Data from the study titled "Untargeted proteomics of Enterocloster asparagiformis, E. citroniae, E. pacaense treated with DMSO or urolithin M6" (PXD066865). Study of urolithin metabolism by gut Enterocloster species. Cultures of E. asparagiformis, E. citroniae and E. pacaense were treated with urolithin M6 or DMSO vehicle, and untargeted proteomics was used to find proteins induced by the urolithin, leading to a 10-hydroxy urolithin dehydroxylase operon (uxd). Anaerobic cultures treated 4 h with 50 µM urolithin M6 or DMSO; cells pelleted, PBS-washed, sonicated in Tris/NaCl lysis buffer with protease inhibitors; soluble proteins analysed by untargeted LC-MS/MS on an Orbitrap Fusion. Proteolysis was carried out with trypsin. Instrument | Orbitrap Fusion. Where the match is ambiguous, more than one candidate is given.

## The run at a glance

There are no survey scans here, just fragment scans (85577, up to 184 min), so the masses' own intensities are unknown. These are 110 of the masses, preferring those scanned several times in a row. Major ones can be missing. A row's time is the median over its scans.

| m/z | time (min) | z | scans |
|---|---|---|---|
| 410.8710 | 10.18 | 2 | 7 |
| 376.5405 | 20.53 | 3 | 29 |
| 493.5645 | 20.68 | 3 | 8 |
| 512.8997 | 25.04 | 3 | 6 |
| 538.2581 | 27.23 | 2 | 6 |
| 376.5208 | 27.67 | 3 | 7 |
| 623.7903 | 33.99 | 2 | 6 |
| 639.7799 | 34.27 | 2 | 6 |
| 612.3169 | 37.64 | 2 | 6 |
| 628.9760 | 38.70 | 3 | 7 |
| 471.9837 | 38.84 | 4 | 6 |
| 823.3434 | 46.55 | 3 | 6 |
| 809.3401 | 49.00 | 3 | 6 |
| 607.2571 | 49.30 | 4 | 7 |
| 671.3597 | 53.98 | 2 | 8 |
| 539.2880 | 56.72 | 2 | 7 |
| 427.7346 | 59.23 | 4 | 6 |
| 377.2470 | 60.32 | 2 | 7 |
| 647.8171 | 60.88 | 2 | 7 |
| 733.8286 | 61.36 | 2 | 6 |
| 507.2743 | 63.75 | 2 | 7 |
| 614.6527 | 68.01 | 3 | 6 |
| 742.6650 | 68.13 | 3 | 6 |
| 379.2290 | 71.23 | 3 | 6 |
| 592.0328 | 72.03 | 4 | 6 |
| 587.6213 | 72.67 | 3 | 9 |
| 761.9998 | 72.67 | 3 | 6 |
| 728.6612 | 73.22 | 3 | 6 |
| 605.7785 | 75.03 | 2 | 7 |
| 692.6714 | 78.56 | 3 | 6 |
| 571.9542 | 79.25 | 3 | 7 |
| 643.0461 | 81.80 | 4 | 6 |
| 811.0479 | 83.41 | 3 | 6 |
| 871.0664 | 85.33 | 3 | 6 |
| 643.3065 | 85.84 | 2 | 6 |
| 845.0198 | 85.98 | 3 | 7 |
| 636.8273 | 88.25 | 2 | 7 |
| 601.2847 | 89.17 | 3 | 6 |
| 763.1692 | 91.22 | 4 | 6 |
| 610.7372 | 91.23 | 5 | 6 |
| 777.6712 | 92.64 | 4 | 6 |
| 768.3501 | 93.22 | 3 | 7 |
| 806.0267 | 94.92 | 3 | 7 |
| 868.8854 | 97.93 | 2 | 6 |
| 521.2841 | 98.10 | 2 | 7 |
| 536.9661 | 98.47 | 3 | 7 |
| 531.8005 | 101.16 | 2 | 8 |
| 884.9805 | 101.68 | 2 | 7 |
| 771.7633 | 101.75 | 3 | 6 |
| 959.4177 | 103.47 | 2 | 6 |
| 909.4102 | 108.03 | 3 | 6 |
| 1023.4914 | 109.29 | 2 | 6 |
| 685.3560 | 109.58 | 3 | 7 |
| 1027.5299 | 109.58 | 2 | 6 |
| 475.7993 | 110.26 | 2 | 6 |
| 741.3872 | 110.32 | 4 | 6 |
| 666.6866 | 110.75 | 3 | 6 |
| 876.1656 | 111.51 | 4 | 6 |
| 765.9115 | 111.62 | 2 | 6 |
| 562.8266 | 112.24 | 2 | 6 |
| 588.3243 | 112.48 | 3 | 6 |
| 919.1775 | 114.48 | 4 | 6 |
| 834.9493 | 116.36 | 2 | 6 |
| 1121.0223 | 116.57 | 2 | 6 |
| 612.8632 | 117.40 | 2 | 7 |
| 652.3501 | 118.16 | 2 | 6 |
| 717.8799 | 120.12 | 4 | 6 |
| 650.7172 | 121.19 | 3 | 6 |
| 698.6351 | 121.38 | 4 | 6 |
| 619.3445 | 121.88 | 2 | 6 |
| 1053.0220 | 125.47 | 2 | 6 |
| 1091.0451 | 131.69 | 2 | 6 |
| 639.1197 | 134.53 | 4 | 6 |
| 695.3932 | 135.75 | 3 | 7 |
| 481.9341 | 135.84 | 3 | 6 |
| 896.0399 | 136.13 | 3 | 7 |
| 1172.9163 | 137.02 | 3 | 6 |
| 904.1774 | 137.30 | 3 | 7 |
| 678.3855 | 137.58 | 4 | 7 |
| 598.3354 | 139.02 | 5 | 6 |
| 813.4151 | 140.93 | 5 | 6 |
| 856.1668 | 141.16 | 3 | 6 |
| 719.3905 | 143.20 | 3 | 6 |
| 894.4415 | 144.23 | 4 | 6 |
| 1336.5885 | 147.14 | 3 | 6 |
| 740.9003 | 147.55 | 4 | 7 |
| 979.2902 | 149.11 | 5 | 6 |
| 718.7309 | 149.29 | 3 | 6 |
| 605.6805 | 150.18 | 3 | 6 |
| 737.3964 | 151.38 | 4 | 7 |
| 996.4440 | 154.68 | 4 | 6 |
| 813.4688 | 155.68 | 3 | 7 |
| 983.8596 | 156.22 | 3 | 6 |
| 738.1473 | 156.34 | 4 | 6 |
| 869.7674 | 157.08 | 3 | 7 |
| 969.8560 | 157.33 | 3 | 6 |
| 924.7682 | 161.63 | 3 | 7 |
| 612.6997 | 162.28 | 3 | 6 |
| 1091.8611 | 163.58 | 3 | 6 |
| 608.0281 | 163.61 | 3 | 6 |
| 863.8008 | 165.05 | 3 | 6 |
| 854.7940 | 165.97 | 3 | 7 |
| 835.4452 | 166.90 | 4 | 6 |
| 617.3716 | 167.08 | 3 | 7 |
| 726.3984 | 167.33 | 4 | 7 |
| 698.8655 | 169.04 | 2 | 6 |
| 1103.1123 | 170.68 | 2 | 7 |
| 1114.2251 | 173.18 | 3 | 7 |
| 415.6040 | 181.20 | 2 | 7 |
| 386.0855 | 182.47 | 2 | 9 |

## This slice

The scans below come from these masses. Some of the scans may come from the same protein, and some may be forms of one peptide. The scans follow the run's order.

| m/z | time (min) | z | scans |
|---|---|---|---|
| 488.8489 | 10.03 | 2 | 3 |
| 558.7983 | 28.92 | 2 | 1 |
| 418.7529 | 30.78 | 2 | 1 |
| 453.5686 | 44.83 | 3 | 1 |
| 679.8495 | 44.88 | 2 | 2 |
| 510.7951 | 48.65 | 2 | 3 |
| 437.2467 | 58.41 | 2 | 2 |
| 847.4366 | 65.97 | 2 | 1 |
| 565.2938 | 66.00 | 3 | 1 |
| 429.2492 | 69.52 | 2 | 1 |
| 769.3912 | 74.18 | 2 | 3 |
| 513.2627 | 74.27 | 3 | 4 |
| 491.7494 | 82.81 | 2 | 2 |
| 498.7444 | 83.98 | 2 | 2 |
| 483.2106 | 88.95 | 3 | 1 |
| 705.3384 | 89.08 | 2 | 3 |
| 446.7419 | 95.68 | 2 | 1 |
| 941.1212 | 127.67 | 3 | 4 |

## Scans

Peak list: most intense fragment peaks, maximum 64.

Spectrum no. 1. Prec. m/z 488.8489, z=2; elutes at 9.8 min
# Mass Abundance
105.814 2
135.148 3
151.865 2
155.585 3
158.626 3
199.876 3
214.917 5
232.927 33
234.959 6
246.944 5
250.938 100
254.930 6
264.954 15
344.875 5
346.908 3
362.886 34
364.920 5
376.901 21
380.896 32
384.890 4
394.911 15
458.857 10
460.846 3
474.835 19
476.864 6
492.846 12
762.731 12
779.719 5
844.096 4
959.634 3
Explained peaks: -
Leading candidate: no confident match

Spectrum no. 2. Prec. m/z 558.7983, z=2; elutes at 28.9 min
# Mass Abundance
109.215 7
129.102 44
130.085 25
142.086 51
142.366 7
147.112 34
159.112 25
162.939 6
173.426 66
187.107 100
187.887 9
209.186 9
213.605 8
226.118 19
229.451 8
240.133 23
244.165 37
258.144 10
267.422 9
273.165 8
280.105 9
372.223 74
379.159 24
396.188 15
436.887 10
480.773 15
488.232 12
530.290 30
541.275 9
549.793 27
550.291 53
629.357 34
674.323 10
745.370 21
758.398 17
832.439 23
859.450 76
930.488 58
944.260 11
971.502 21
Explained peaks: -
Leading candidate: unassigned

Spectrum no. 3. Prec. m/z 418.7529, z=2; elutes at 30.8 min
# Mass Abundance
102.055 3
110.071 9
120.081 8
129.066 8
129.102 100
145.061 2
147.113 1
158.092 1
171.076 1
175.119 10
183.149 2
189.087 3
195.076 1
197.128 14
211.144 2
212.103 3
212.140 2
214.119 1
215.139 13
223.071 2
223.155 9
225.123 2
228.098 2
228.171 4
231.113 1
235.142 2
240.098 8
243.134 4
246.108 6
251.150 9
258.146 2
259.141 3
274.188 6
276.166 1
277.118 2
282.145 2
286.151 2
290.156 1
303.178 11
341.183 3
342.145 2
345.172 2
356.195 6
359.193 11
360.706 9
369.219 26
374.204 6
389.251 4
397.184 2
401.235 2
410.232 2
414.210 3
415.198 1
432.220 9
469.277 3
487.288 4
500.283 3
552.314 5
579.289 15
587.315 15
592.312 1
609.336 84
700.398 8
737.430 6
Explained peaks: [(175.119, "y1"), (276.166, "y2"), (389.251, "y3"), (552.314, "y4"), (609.336, "y5"), (737.430, "y6"), (369.219, "y6++"), (228.171, "b2"), (158.092, "y1-NH3"), (259.141, "y2-NH3"), (592.312, "y5-NH3"), (360.706, "y6-NH3++"), (211.144, "b2-NH3")]
Leading candidate: VKGYITR - confident, 99%

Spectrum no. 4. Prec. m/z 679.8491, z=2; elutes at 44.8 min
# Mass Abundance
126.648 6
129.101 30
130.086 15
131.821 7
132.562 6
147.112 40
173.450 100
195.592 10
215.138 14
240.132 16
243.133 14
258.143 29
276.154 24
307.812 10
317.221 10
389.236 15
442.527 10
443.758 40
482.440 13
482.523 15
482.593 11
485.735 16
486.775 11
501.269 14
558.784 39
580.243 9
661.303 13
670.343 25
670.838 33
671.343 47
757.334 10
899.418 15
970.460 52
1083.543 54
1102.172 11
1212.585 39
Explained peaks: [(147.112, "y1"), (276.154, "y2"), (389.236, "y3"), (443.758, "y8++"), (501.269, "y9++"), (558.784, "y10++"), (243.133, "b2"), (757.334, "b6"), (899.418, "b8"), (970.460, "b9"), (485.735, "b9++"), (1083.543, "b10"), (1212.585, "b11"), (129.101, "y1-H2O"), (130.086, "y1-NH3"), (258.143, "y2-H2O"), (215.138, "a2"), (670.838, "parent-H2O++"), (671.343, "parent-NH3++")]
Leading candidate: LEDDQRAAALEK - confident, 99%

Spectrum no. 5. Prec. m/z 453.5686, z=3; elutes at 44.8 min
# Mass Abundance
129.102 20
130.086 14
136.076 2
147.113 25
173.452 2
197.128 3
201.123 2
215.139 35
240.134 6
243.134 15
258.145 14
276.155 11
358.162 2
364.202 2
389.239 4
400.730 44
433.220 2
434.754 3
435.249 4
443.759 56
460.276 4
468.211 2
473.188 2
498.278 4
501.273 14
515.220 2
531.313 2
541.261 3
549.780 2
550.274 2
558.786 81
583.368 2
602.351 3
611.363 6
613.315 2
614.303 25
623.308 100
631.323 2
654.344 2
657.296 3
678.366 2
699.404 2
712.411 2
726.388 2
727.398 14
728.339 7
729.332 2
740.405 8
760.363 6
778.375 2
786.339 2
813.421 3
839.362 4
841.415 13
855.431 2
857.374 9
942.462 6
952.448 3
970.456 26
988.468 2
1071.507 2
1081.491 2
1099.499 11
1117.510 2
The same neutral mass as scan 4, in a different charge state and at about the same time. Recurring here: scan 4's b2, b9, y1, y2, y3, y8++, y9++ and y10++.
Explained peaks: [(147.113, "y1"), (276.155, "y2"), (389.239, "y3"), (460.276, "y4"), (531.313, "y5"), (602.351, "y6"), (443.759, "y8++"), (501.273, "y9++"), (558.786, "y10++"), (623.308, "y11++"), (243.134, "b2"), (358.162, "b3"), (473.188, "b4"), (970.456, "b9"), (129.102, "y1-H2O"), (130.086, "y1-NH3"), (258.145, "y2-H2O"), (434.754, "y8-H2O++"), (435.249, "y8-NH3++"), (549.780, "y10-H2O++"), (550.274, "y10-NH3++"), (614.303, "y11-H2O++"), (952.448, "b9-H2O"), (215.139, "a2"), (942.462, "a9"), (515.220, "internal DDQR")]
Leading candidate: LEDDQRAAALEK - confident, 99%

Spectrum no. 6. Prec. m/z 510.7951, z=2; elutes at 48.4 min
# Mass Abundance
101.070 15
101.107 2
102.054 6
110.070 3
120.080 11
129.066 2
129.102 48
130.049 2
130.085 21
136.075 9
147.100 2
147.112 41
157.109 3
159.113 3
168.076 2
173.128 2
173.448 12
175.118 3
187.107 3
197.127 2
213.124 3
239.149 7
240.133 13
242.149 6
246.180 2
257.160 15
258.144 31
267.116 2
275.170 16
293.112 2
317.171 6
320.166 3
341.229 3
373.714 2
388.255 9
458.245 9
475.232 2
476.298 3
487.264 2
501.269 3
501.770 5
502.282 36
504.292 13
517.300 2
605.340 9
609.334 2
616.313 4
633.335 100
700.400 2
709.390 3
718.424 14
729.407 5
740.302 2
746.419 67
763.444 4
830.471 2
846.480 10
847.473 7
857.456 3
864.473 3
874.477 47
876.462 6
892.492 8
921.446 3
Explained peaks: [(147.112, "y1"), (275.170, "y2"), (388.255, "y3"), (517.300, "y4"), (341.229, "b3"), (504.292, "b4"), (633.335, "b5"), (317.171, "b5++"), (746.419, "b6"), (373.714, "b6++"), (874.477, "b7"), (129.102, "y1-H2O"), (130.085, "y1-NH3"), (257.160, "y2-H2O"), (258.144, "y2-NH3"), (487.264, "b4-NH3"), (616.313, "b5-NH3"), (857.456, "b7-NH3"), (476.298, "a4"), (605.340, "a5"), (718.424, "a6"), (846.480, "a7"), (502.282, "parent-NH3++"), (242.149, "internal IQ"), (293.112, "internal YE"), (101.070, "imm Q"), (101.107, "imm K"), (102.054, "imm E"), (136.075, "imm Y")]
Leading candidate: RLAYEIQK - confident, 99%

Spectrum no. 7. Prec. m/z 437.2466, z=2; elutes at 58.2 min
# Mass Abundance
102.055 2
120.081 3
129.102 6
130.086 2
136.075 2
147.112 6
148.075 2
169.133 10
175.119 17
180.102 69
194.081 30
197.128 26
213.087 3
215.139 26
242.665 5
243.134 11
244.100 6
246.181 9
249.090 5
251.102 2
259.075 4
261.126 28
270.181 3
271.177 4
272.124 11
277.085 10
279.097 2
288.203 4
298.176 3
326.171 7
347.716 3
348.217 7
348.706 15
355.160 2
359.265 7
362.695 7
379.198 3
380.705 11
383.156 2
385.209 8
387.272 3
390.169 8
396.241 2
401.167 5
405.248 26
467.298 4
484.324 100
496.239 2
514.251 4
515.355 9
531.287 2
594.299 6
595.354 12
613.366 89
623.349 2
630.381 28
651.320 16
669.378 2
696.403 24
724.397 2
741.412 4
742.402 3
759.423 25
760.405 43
Explained peaks: [(175.119, "y1"), (288.203, "y2"), (387.272, "y3"), (484.324, "y4"), (242.665, "y4++"), (613.366, "y5"), (760.405, "y6"), (380.705, "y6++"), (261.126, "b2"), (390.169, "b3"), (271.177, "y2-NH3"), (467.298, "y4-NH3"), (595.354, "y5-H2O"), (696.403, "y6-CH4SO"), (348.706, "y6-CH4SO++"), (197.128, "b2-CH4SO"), (326.171, "b3-CH4SO"), (405.248, "parent-CH4SO++"), (249.090, "internal M[Oxidation]E-CO"), (259.075, "internal M[Oxidation]E-H2O"), (277.085, "internal M[Oxidation]E"), (102.055, "imm E")]
Leading candidate: IM[Oxidation]EPVIR - confident, 99%

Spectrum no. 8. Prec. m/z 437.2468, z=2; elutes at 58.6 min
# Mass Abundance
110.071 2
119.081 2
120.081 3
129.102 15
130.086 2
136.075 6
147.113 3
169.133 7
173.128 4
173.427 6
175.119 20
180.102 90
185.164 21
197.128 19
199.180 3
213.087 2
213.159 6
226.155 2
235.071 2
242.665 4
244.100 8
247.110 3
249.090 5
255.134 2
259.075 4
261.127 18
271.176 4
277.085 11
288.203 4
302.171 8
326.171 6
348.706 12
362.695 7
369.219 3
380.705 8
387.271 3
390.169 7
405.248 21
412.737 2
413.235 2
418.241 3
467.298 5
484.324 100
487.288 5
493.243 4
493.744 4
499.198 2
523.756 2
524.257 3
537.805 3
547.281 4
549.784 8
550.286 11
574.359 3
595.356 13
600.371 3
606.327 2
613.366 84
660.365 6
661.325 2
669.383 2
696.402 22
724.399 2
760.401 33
Same precursor as scan 7 and at about the same time. Recurring here: that scan's y1, y2, y3, y4, y4++, y5, y6 and y6++.
Explained peaks: [(175.119, "y1"), (288.203, "y2"), (387.271, "y3"), (484.324, "y4"), (242.665, "y4++"), (613.366, "y5"), (760.401, "y6"), (380.705, "y6++"), (261.127, "b2"), (390.169, "b3"), (271.176, "y2-NH3"), (467.298, "y4-NH3"), (595.356, "y5-H2O"), (696.402, "y6-CH4SO"), (348.706, "y6-CH4SO++"), (197.128, "b2-CH4SO"), (326.171, "b3-CH4SO"), (405.248, "parent-CH4SO++"), (185.164, "internal VI-CO"), (213.159, "internal VI"), (249.090, "internal M[Oxidation]E-CO"), (259.075, "internal M[Oxidation]E-H2O"), (277.085, "internal M[Oxidation]E")]
Leading candidate: IM[Oxidation]EPVIR - confident, 99%

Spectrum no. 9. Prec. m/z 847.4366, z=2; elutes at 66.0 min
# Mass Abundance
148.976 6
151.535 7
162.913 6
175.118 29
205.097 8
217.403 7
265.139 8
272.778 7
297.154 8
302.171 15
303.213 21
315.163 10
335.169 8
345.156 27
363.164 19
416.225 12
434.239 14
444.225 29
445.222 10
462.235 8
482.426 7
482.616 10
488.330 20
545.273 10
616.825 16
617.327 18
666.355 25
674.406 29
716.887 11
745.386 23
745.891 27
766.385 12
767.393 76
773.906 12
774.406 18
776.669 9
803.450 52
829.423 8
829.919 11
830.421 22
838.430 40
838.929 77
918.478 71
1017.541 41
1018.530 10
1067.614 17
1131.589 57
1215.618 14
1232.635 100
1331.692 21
Explained peaks: [(175.118, "y1"), (303.213, "y2"), (488.330, "y4"), (674.406, "y5"), (803.450, "y6"), (918.478, "y7"), (1017.541, "y8"), (1131.589, "y9"), (1232.635, "y10"), (616.825, "y10++"), (1331.692, "y11"), (666.355, "y11++"), (716.887, "y12++"), (745.386, "y13++"), (773.906, "y14++"), (205.097, "b2"), (363.164, "b4"), (462.235, "b5"), (1215.618, "y10-NH3"), (345.156, "b4-H2O"), (444.225, "b5-H2O"), (545.273, "b6-H2O"), (335.169, "a4"), (434.239, "a5"), (838.430, "parent-H2O++"), (838.929, "parent-NH3++"), (297.154, "internal VTN-H2O"), (302.171, "internal TVT"), (315.163, "internal VTN"), (617.327, "y10++ iso1"), (745.891, "y13++ iso1"), (774.406, "y14++ iso1")]
Leading candidate: FGGTVTNVDEWGKKR - confident, 99%

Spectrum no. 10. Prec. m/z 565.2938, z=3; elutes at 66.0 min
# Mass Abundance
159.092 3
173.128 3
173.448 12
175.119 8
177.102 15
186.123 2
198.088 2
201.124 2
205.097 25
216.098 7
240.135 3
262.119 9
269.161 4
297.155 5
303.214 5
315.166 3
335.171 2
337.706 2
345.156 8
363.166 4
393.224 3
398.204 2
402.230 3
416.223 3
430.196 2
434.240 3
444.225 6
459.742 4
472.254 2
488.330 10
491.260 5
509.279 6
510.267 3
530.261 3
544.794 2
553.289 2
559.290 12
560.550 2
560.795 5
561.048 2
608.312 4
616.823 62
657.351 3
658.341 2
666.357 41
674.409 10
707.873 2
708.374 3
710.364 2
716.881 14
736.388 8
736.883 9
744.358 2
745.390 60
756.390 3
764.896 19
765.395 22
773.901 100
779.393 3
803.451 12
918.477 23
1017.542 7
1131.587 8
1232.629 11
The same neutral mass as scan 9, in a different charge state and at about the same time. The peaks in common include that scan's y8, y9, y10, y10++, y11++, y12++, y13++ and y14++.
Explained peaks: [(175.119, "y1"), (303.214, "y2"), (488.330, "y4"), (674.409, "y5"), (337.706, "y5++"), (803.451, "y6"), (402.230, "y6++"), (918.477, "y7"), (459.742, "y7++"), (1017.542, "y8"), (509.279, "y8++"), (1131.587, "y9"), (1232.629, "y10"), (616.823, "y10++"), (666.357, "y11++"), (716.881, "y12++"), (745.390, "y13++"), (773.901, "y14++"), (205.097, "b2"), (262.119, "b3"), (363.166, "b4"), (393.224, "y6-H2O++"), (608.312, "y10-NH3++"), (657.351, "y11-H2O++"), (707.873, "y12-H2O++"), (708.374, "y12-NH3++"), (736.388, "y13-H2O++"), (736.883, "y13-NH3++"), (764.896, "y14-H2O++"), (765.395, "y14-NH3++"), (345.156, "b4-H2O"), (444.225, "b5-H2O"), (177.102, "a2"), (335.171, "a4"), (559.290, "parent-H2O+++"), (173.128, "internal TV-CO"), (186.123, "internal GK"), (198.088, "internal TN-H2O"), (201.124, "internal TV"), (216.098, "internal TN"), (297.155, "internal VTN-H2O"), (315.166, "internal VTN"), (430.196, "internal TNVD"), (159.092, "imm W")]
Leading candidate: FGGTVTNVDEWGKKR - confident, 99%

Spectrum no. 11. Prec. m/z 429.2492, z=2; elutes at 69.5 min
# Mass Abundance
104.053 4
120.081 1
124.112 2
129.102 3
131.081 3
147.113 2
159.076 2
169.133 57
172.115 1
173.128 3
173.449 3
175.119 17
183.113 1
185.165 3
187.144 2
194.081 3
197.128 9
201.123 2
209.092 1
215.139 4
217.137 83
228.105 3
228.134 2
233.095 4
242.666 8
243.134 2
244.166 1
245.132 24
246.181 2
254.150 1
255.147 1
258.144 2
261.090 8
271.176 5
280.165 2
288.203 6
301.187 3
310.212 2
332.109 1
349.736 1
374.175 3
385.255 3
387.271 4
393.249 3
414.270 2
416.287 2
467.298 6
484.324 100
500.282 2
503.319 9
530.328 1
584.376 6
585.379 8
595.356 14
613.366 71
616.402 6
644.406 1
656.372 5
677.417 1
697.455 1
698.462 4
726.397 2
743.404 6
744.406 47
Against scan 7, this peptide measures about 15.99 Da lighter. Recurring here: scan 7's y1, y2, y3, y4, y4++ and y5. Shifted by that mass: that scan's b2 to 245.132, b3 to 374.175, y6 to 744.406.
Explained peaks: [(175.119, "y1"), (288.203, "y2"), (387.271, "y3"), (484.324, "y4"), (242.666, "y4++"), (613.366, "y5"), (744.406, "y6"), (245.132, "b2"), (374.175, "b3"), (271.176, "y2-NH3"), (467.298, "y4-NH3"), (595.356, "y5-H2O"), (726.397, "y6-H2O"), (217.137, "a2"), (169.133, "internal PV-CO"), (197.128, "internal PV"), (233.095, "internal ME-CO"), (261.090, "internal ME"), (310.212, "internal PVI"), (104.053, "imm M")]
Leading candidate: IMEPVIR - confident, 99%
Probable co-eluting peptide: ISGVDLPR/2 at m/z 428.75, with b2 201.123, b3 258.144, y3 385.255, y4 500.282, y6 656.372, y7 743.404

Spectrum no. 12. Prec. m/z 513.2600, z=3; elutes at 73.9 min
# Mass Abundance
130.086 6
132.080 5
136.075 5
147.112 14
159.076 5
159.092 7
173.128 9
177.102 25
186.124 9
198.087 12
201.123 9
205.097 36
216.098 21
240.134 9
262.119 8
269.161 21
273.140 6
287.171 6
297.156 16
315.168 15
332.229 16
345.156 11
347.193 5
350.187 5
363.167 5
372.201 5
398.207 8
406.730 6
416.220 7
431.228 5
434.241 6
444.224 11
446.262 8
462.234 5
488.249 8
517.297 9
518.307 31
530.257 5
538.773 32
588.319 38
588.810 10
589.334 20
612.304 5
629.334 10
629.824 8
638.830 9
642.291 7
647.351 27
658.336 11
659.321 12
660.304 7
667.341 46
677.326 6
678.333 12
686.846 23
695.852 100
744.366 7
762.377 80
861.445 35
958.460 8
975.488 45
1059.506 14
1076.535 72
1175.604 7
Compared with scan 9, this peptide measures about 156.10 Da lighter. Recurring here: that scan's b2, b4 and b5. Moved by the same mass: scan 9's y2 to 147.112 (y1 here), y4 to 332.229 (y3 here), y5 to 518.307 (y4 here), y6 to 647.351 (y5 here), y7 to 762.377 (y6 here).
Explained peaks: [(147.112, "y1"), (332.229, "y3"), (518.307, "y4"), (647.351, "y5"), (762.377, "y6"), (861.445, "y7"), (431.228, "y7++"), (975.488, "y8"), (488.249, "y8++"), (1076.535, "y9"), (538.773, "y9++"), (1175.604, "y10"), (638.830, "y11++"), (667.341, "y12++"), (695.852, "y13++"), (205.097, "b2"), (262.119, "b3"), (363.167, "b4"), (462.234, "b5"), (677.326, "b7"), (130.086, "y1-NH3"), (629.334, "y5-H2O"), (744.366, "y6-H2O"), (958.460, "y8-NH3"), (1059.506, "y9-NH3"), (530.257, "y9-NH3++"), (629.824, "y11-H2O++"), (658.336, "y12-H2O++"), (686.846, "y13-H2O++"), (345.156, "b4-H2O"), (444.224, "b5-H2O"), (659.321, "b7-H2O"), (660.304, "b7-NH3"), (177.102, "a2"), (434.241, "a5"), (159.076, "internal GT"), (173.128, "internal TV-CO"), (186.124, "internal GK"), (198.087, "internal TN-H2O"), (201.123, "internal TV"), (216.098, "internal TN"), (297.156, "internal VTN-H2O"), (315.168, "internal VTN"), (372.201, "internal WGK"), (159.092, "imm W")]
Leading candidate: FGGTVTNVDEWGKK - confident, 99%

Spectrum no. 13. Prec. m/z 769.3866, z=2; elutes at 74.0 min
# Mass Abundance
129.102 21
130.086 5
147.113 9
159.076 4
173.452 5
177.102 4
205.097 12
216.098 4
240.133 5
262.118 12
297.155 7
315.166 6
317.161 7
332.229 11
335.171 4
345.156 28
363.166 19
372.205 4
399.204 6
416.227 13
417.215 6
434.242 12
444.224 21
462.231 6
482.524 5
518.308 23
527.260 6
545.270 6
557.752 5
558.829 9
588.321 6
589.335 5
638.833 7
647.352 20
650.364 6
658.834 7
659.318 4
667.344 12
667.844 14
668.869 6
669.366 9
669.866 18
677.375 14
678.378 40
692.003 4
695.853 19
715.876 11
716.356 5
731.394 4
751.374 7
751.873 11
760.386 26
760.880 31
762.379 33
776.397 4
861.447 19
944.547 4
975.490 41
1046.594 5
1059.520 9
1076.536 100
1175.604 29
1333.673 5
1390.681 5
Same neutral mass as scan 12, at another charge and at about the same time. Shared peaks include scan 12's y6, y7, y8, y9, y10, y11++, y12++ and y13++.
Explained peaks: [(147.113, "y1"), (332.229, "y3"), (518.308, "y4"), (647.352, "y5"), (762.379, "y6"), (861.447, "y7"), (975.490, "y8"), (1076.536, "y9"), (1175.604, "y10"), (638.833, "y11++"), (1333.673, "y12"), (667.344, "y12++"), (695.853, "y13++"), (205.097, "b2"), (262.118, "b3"), (363.166, "b4"), (462.231, "b5"), (776.397, "b8"), (129.102, "y1-H2O"), (130.086, "y1-NH3"), (1059.520, "y9-NH3"), (658.834, "y12-NH3++"), (345.156, "b4-H2O"), (444.224, "b5-H2O"), (545.270, "b6-H2O"), (659.318, "b7-H2O"), (177.102, "a2"), (335.171, "a4"), (434.242, "a5"), (760.386, "parent-H2O++"), (760.880, "parent-NH3++"), (159.076, "internal GT"), (216.098, "internal TN"), (297.155, "internal VTN-H2O"), (315.166, "internal VTN"), (372.205, "internal WGK"), (667.844, "y12++ iso1")]
Leading candidate: FGGTVTNVDEWGKK - confident, 99%

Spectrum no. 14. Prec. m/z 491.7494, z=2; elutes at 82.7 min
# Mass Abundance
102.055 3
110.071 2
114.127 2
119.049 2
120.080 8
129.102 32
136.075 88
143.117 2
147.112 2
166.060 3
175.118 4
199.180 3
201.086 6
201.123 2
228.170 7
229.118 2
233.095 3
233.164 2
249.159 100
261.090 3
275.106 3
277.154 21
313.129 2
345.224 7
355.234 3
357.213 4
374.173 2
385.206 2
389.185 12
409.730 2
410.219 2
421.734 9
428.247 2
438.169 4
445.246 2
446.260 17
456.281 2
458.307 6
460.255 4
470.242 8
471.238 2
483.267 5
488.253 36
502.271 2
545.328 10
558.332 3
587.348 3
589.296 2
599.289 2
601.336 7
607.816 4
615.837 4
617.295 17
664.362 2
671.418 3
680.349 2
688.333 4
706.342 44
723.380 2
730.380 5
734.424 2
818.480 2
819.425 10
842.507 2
Explained peaks: [(446.260, "y4"), (545.328, "y5"), (706.342, "y6"), (819.425, "y7"), (410.219, "y7++"), (277.154, "b2"), (438.169, "b3"), (201.086, "y2-H2O"), (428.247, "y4-H2O"), (688.333, "y6-H2O"), (249.159, "a2"), (201.123, "internal VE-CO"), (228.170, "internal VK"), (229.118, "internal VE"), (233.095, "internal C[+58.0055]V-CO"), (261.090, "internal C[+58.0055]V"), (275.106, "internal LC[+58.0055]"), (357.213, "internal KVE"), (374.173, "internal LC[+58.0055]V"), (389.185, "internal C[+58.0055]VK"), (456.281, "internal VKVE"), (488.253, "internal C[+58.0055]VKV"), (502.271, "internal LC[+58.0055]VK"), (102.055, "imm E"), (136.075, "imm Y")]
Leading candidate: YLC[+58.0055]VKVEA - fairly confident, 90%

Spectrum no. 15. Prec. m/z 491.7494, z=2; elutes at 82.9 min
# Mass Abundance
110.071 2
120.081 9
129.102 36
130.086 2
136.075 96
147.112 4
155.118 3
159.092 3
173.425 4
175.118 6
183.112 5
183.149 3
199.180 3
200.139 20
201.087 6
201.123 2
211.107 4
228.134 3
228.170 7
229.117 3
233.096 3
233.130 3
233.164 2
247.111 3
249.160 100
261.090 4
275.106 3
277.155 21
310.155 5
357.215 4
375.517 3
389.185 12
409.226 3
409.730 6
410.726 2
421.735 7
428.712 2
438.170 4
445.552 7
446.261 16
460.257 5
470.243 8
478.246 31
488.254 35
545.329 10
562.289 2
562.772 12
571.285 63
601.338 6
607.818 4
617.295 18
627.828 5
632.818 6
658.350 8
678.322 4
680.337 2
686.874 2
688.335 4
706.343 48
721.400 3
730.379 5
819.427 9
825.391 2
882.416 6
Same precursor as scan 14 and at about the same time. Recurring here: that scan's b2, b3, y4, y5, y6 and y7.
Explained peaks: [(446.261, "y4"), (545.329, "y5"), (706.343, "y6"), (819.427, "y7"), (277.155, "b2"), (438.170, "b3"), (201.087, "y2-H2O"), (688.335, "y6-H2O"), (249.160, "a2"), (201.123, "internal VE-CO"), (211.107, "internal VE-H2O"), (228.170, "internal VK"), (229.117, "internal VE"), (233.096, "internal C[+58.0055]V-CO"), (247.111, "internal LC[+58.0055]-CO"), (261.090, "internal C[+58.0055]V"), (275.106, "internal LC[+58.0055]"), (357.215, "internal KVE"), (389.185, "internal C[+58.0055]VK"), (488.254, "internal C[+58.0055]VKV"), (136.075, "imm Y")]
Leading candidate: YLC[+58.0055]VKVEA - fairly confident, 90%

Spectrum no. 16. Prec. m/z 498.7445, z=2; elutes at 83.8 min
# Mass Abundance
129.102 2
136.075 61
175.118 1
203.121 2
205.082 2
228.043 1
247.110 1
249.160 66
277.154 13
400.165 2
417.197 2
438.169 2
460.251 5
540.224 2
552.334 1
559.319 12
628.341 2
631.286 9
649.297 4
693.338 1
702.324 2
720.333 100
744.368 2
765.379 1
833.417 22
Explained peaks: [(205.082, "y2"), (460.251, "y4"), (559.319, "y5"), (720.333, "y6"), (833.417, "y7"), (277.154, "b2"), (438.169, "b3"), (693.338, "b5"), (702.324, "y6-H2O"), (249.160, "a2"), (136.075, "imm Y")]
Leading candidate: YLC[+58.0055]VRVDA - fairly confident, 90%

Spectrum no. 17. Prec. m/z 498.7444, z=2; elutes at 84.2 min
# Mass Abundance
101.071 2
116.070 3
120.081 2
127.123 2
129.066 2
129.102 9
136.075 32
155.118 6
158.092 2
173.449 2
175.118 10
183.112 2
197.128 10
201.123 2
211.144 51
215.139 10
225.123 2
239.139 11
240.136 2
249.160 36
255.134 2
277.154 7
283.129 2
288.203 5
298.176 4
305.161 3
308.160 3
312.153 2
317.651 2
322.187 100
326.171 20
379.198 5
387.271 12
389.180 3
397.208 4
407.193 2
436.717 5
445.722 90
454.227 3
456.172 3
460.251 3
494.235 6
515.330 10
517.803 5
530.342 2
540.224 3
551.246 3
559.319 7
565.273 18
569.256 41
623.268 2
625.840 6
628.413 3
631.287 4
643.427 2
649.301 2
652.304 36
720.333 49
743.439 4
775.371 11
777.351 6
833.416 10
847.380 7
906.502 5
The same precursor as scan 16 and at about the same time. The peaks in common include that scan's b2, y4, y5, y6 and y7.
Explained peaks: [(460.251, "y4"), (559.319, "y5"), (720.333, "y6"), (833.416, "y7"), (277.154, "b2"), (249.160, "a2"), (136.075, "imm Y")]
Leading candidate: YLC[+58.0055]VRVDA - fairly confident, 90%
Probable co-eluting peptide: EISEKYDLQVLR/3 at m/z 498.27, with y1 175.118, y2 288.203, y3 387.271, y4 515.330, y5 628.413, y6 743.439, y7 906.502

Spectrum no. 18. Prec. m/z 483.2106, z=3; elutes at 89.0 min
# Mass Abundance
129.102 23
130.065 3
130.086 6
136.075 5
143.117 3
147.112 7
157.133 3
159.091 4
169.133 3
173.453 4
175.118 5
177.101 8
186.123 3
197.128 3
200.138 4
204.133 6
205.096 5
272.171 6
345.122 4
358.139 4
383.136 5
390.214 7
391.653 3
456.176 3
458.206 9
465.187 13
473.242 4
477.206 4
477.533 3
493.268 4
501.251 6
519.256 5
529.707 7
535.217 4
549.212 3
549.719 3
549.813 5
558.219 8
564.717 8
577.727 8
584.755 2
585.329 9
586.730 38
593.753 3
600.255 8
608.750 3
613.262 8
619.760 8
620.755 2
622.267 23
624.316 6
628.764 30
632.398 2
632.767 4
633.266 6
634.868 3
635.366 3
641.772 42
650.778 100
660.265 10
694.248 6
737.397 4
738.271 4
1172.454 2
Compared with scan 12, this peptide measures about 90.15 Da lighter. The peaks in common include that scan's b2 and y1. Moved by the same mass, divided by the ion's charge: that scan's y11++ to 593.753 (y10++ here), y12++ to 622.267 (y11++ here), y13++ to 650.778 (y12++ here).
Explained peaks: [(147.112, "y1"), (204.133, "y2"), (390.214, "y3"), (519.256, "y4"), (593.753, "y10++"), (622.267, "y11++"), (650.778, "y12++"), (205.096, "b2"), (129.102, "y1-H2O"), (130.086, "y1-NH3"), (186.123, "y2-H2O"), (501.251, "y4-H2O"), (584.755, "y10-H2O++"), (613.262, "y11-H2O++"), (641.772, "y12-H2O++"), (177.101, "a2"), (477.206, "parent-H2O+++"), (477.533, "parent-NH3+++"), (159.091, "imm W")]
Leading candidate: FGGTVTNVDEWGK with a calcium ion in place of two protons (+37.947 Da); the site is not settled - fairly confident, 90%

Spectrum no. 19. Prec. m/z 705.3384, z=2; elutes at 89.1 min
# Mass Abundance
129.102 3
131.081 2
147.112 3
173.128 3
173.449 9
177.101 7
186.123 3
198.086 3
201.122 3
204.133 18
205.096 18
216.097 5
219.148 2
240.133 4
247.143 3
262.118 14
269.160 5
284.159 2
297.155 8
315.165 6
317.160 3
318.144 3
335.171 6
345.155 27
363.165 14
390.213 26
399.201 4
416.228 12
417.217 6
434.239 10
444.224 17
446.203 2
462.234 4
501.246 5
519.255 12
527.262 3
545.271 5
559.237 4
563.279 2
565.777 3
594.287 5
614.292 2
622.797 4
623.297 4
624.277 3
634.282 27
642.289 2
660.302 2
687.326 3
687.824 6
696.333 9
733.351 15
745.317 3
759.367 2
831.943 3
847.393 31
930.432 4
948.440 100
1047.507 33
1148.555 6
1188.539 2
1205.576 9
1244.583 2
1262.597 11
Against scan 18, the neutral mass is about 37.95 Da lighter. Shared peaks include scan 18's b2, y1, y2, y3 and y4.
Explained peaks: [(147.112, "y1"), (204.133, "y2"), (390.213, "y3"), (519.255, "y4"), (634.282, "y5"), (733.351, "y6"), (847.393, "y7"), (948.440, "y8"), (1047.507, "y9"), (1148.555, "y10"), (1205.576, "y11"), (1262.597, "y12"), (205.096, "b2"), (262.118, "b3"), (363.165, "b4"), (462.234, "b5"), (563.279, "b6"), (129.102, "y1-H2O"), (186.123, "y2-H2O"), (501.246, "y4-H2O"), (930.432, "y8-H2O"), (565.777, "y10-H2O++"), (594.287, "y11-H2O++"), (1244.583, "y12-H2O"), (622.797, "y12-H2O++"), (345.155, "b4-H2O"), (444.224, "b5-H2O"), (545.271, "b6-H2O"), (660.302, "b7-NH3"), (759.367, "b8-NH3"), (1188.539, "b11-H2O"), (177.101, "a2"), (335.171, "a4"), (434.239, "a5"), (696.333, "parent-H2O++"), (173.128, "internal TV-CO"), (198.086, "internal TN-H2O"), (201.122, "internal TV"), (216.097, "internal TN"), (297.155, "internal VTN-H2O"), (315.165, "internal VTN"), (623.297, "y12-H2O++ iso1")]
Leading candidate: FGGTVTNVDEWGK - confident, 99%

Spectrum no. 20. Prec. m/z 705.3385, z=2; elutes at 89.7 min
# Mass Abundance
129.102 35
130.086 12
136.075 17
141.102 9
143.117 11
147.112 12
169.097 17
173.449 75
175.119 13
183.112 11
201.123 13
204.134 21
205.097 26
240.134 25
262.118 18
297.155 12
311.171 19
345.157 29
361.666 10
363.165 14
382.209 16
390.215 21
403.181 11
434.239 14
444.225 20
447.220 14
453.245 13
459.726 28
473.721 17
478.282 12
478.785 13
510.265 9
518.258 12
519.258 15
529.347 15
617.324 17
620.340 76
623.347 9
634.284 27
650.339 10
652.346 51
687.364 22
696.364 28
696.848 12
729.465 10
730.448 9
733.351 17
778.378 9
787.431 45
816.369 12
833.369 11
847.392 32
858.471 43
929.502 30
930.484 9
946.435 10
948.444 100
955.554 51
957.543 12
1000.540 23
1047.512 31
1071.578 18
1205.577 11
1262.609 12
The same precursor as scan 19. The peaks in common include that scan's y4, y5, y6, y7, y8, y9, y11 and y12.
Explained peaks: [(147.112, "y1"), (204.134, "y2"), (390.215, "y3"), (519.258, "y4"), (634.284, "y5"), (733.351, "y6"), (847.392, "y7"), (948.444, "y8"), (1047.512, "y9"), (1205.577, "y11"), (1262.609, "y12"), (205.097, "b2"), (262.118, "b3"), (363.165, "b4"), (129.102, "y1-H2O"), (130.086, "y1-NH3"), (345.157, "b4-H2O"), (444.225, "b5-H2O")]
Leading candidate: FGGTVTNVDEWGK - confident, 99%

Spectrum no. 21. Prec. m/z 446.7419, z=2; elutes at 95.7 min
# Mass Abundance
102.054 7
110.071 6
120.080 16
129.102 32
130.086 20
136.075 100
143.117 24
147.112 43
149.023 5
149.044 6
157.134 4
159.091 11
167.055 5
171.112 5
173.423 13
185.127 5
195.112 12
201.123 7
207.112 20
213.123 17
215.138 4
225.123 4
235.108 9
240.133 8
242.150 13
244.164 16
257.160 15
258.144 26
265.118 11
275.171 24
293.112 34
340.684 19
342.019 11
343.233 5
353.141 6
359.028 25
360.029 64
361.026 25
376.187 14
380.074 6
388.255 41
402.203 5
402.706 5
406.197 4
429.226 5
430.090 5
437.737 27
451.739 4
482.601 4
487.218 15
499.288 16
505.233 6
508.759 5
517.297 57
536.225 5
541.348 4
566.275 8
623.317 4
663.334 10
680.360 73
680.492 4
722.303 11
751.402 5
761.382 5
Compared with scan 6, the neutral mass is about 128.11 Da lighter. Recurring here: scan 6's y1, y2, y3 and y4. Moved by the same mass: scan 6's b3 to 213.123 (b2 here), b4 to 376.187 (b3 here), b5 to 505.233 (b4 here).
Explained peaks: [(147.112, "y1"), (275.171, "y2"), (388.255, "y3"), (517.297, "y4"), (680.360, "y5"), (340.684, "y5++"), (751.402, "y6"), (213.123, "b2"), (376.187, "b3"), (505.233, "b4"), (129.102, "y1-H2O"), (130.086, "y1-NH3"), (257.160, "y2-H2O"), (258.144, "y2-NH3"), (499.288, "y4-H2O"), (663.334, "y5-NH3"), (195.112, "b2-H2O"), (487.218, "b4-H2O"), (185.127, "a2"), (437.737, "parent-H2O++"), (207.112, "internal AY-CO"), (235.108, "internal AY"), (242.150, "internal IQ"), (265.118, "internal YE-CO"), (293.112, "internal YE"), (406.197, "internal YEI"), (102.054, "imm E"), (136.075, "imm Y")]
Leading candidate: [Formyl]-LAYEIQK - fairly confident, 90%

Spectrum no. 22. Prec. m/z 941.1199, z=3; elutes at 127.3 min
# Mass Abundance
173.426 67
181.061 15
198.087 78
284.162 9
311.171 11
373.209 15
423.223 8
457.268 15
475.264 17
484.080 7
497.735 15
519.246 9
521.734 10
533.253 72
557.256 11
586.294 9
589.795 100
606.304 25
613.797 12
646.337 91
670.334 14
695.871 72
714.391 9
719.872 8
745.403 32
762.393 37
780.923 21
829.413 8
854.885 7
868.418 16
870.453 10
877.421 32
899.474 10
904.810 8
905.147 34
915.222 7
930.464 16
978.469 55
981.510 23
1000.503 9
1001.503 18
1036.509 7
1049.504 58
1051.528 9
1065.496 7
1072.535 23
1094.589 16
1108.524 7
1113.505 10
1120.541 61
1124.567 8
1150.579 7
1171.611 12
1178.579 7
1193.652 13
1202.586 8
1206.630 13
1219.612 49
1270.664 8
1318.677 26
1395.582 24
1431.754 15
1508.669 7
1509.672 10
Explained peaks: -
Leading candidate: no peptide assigned

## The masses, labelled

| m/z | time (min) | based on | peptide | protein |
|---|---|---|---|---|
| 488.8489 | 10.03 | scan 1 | not assigned | - |
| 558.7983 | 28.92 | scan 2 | not assigned | - |
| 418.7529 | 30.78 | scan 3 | VKGYITR | rpsF |
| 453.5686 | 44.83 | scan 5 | LEDDQRAAALEK | rpsF |
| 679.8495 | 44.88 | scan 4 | LEDDQRAAALEK | rpsF |
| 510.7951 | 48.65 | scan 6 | RLAYEIQK | rpsF |
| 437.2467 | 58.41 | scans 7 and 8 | IM[Oxidation]EPVIR | rpsF |
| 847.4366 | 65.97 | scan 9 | FGGTVTNVDEWGKKR | rpsF |
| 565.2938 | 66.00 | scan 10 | FGGTVTNVDEWGKKR | rpsF |
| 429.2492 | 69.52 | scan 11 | IMEPVIR | rpsF |
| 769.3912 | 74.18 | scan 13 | FGGTVTNVDEWGKK | rpsF |
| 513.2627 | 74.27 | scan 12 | FGGTVTNVDEWGKK | rpsF |
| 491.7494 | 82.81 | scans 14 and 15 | YLC[+58.0055]VKVEA | rpsF |
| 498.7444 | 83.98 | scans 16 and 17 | YLC[+58.0055]VRVDA | a variant or close relative of rpsF |
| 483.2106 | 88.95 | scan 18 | FGGTVTNVDEWGK, carrying a calcium ion in place of two protons (+37.947 Da) at an undetermined site | rpsF |
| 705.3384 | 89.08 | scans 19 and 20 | FGGTVTNVDEWGK | rpsF |
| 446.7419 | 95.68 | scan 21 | [Formyl]-LAYEIQK | rpsF |
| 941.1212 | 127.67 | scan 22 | not assigned | - |

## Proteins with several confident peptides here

- Scans 3, 4, 5, 6, 7, 8, 9, 10, 11, 12, 13, 14, 15, 16, 17, 18, 19, 20 and 21: 10 peptides of Small ribosomal subunit protein bS6 (rpsF, A0A3E2VCA1, Enterocloster citroniae) or of its close relatives.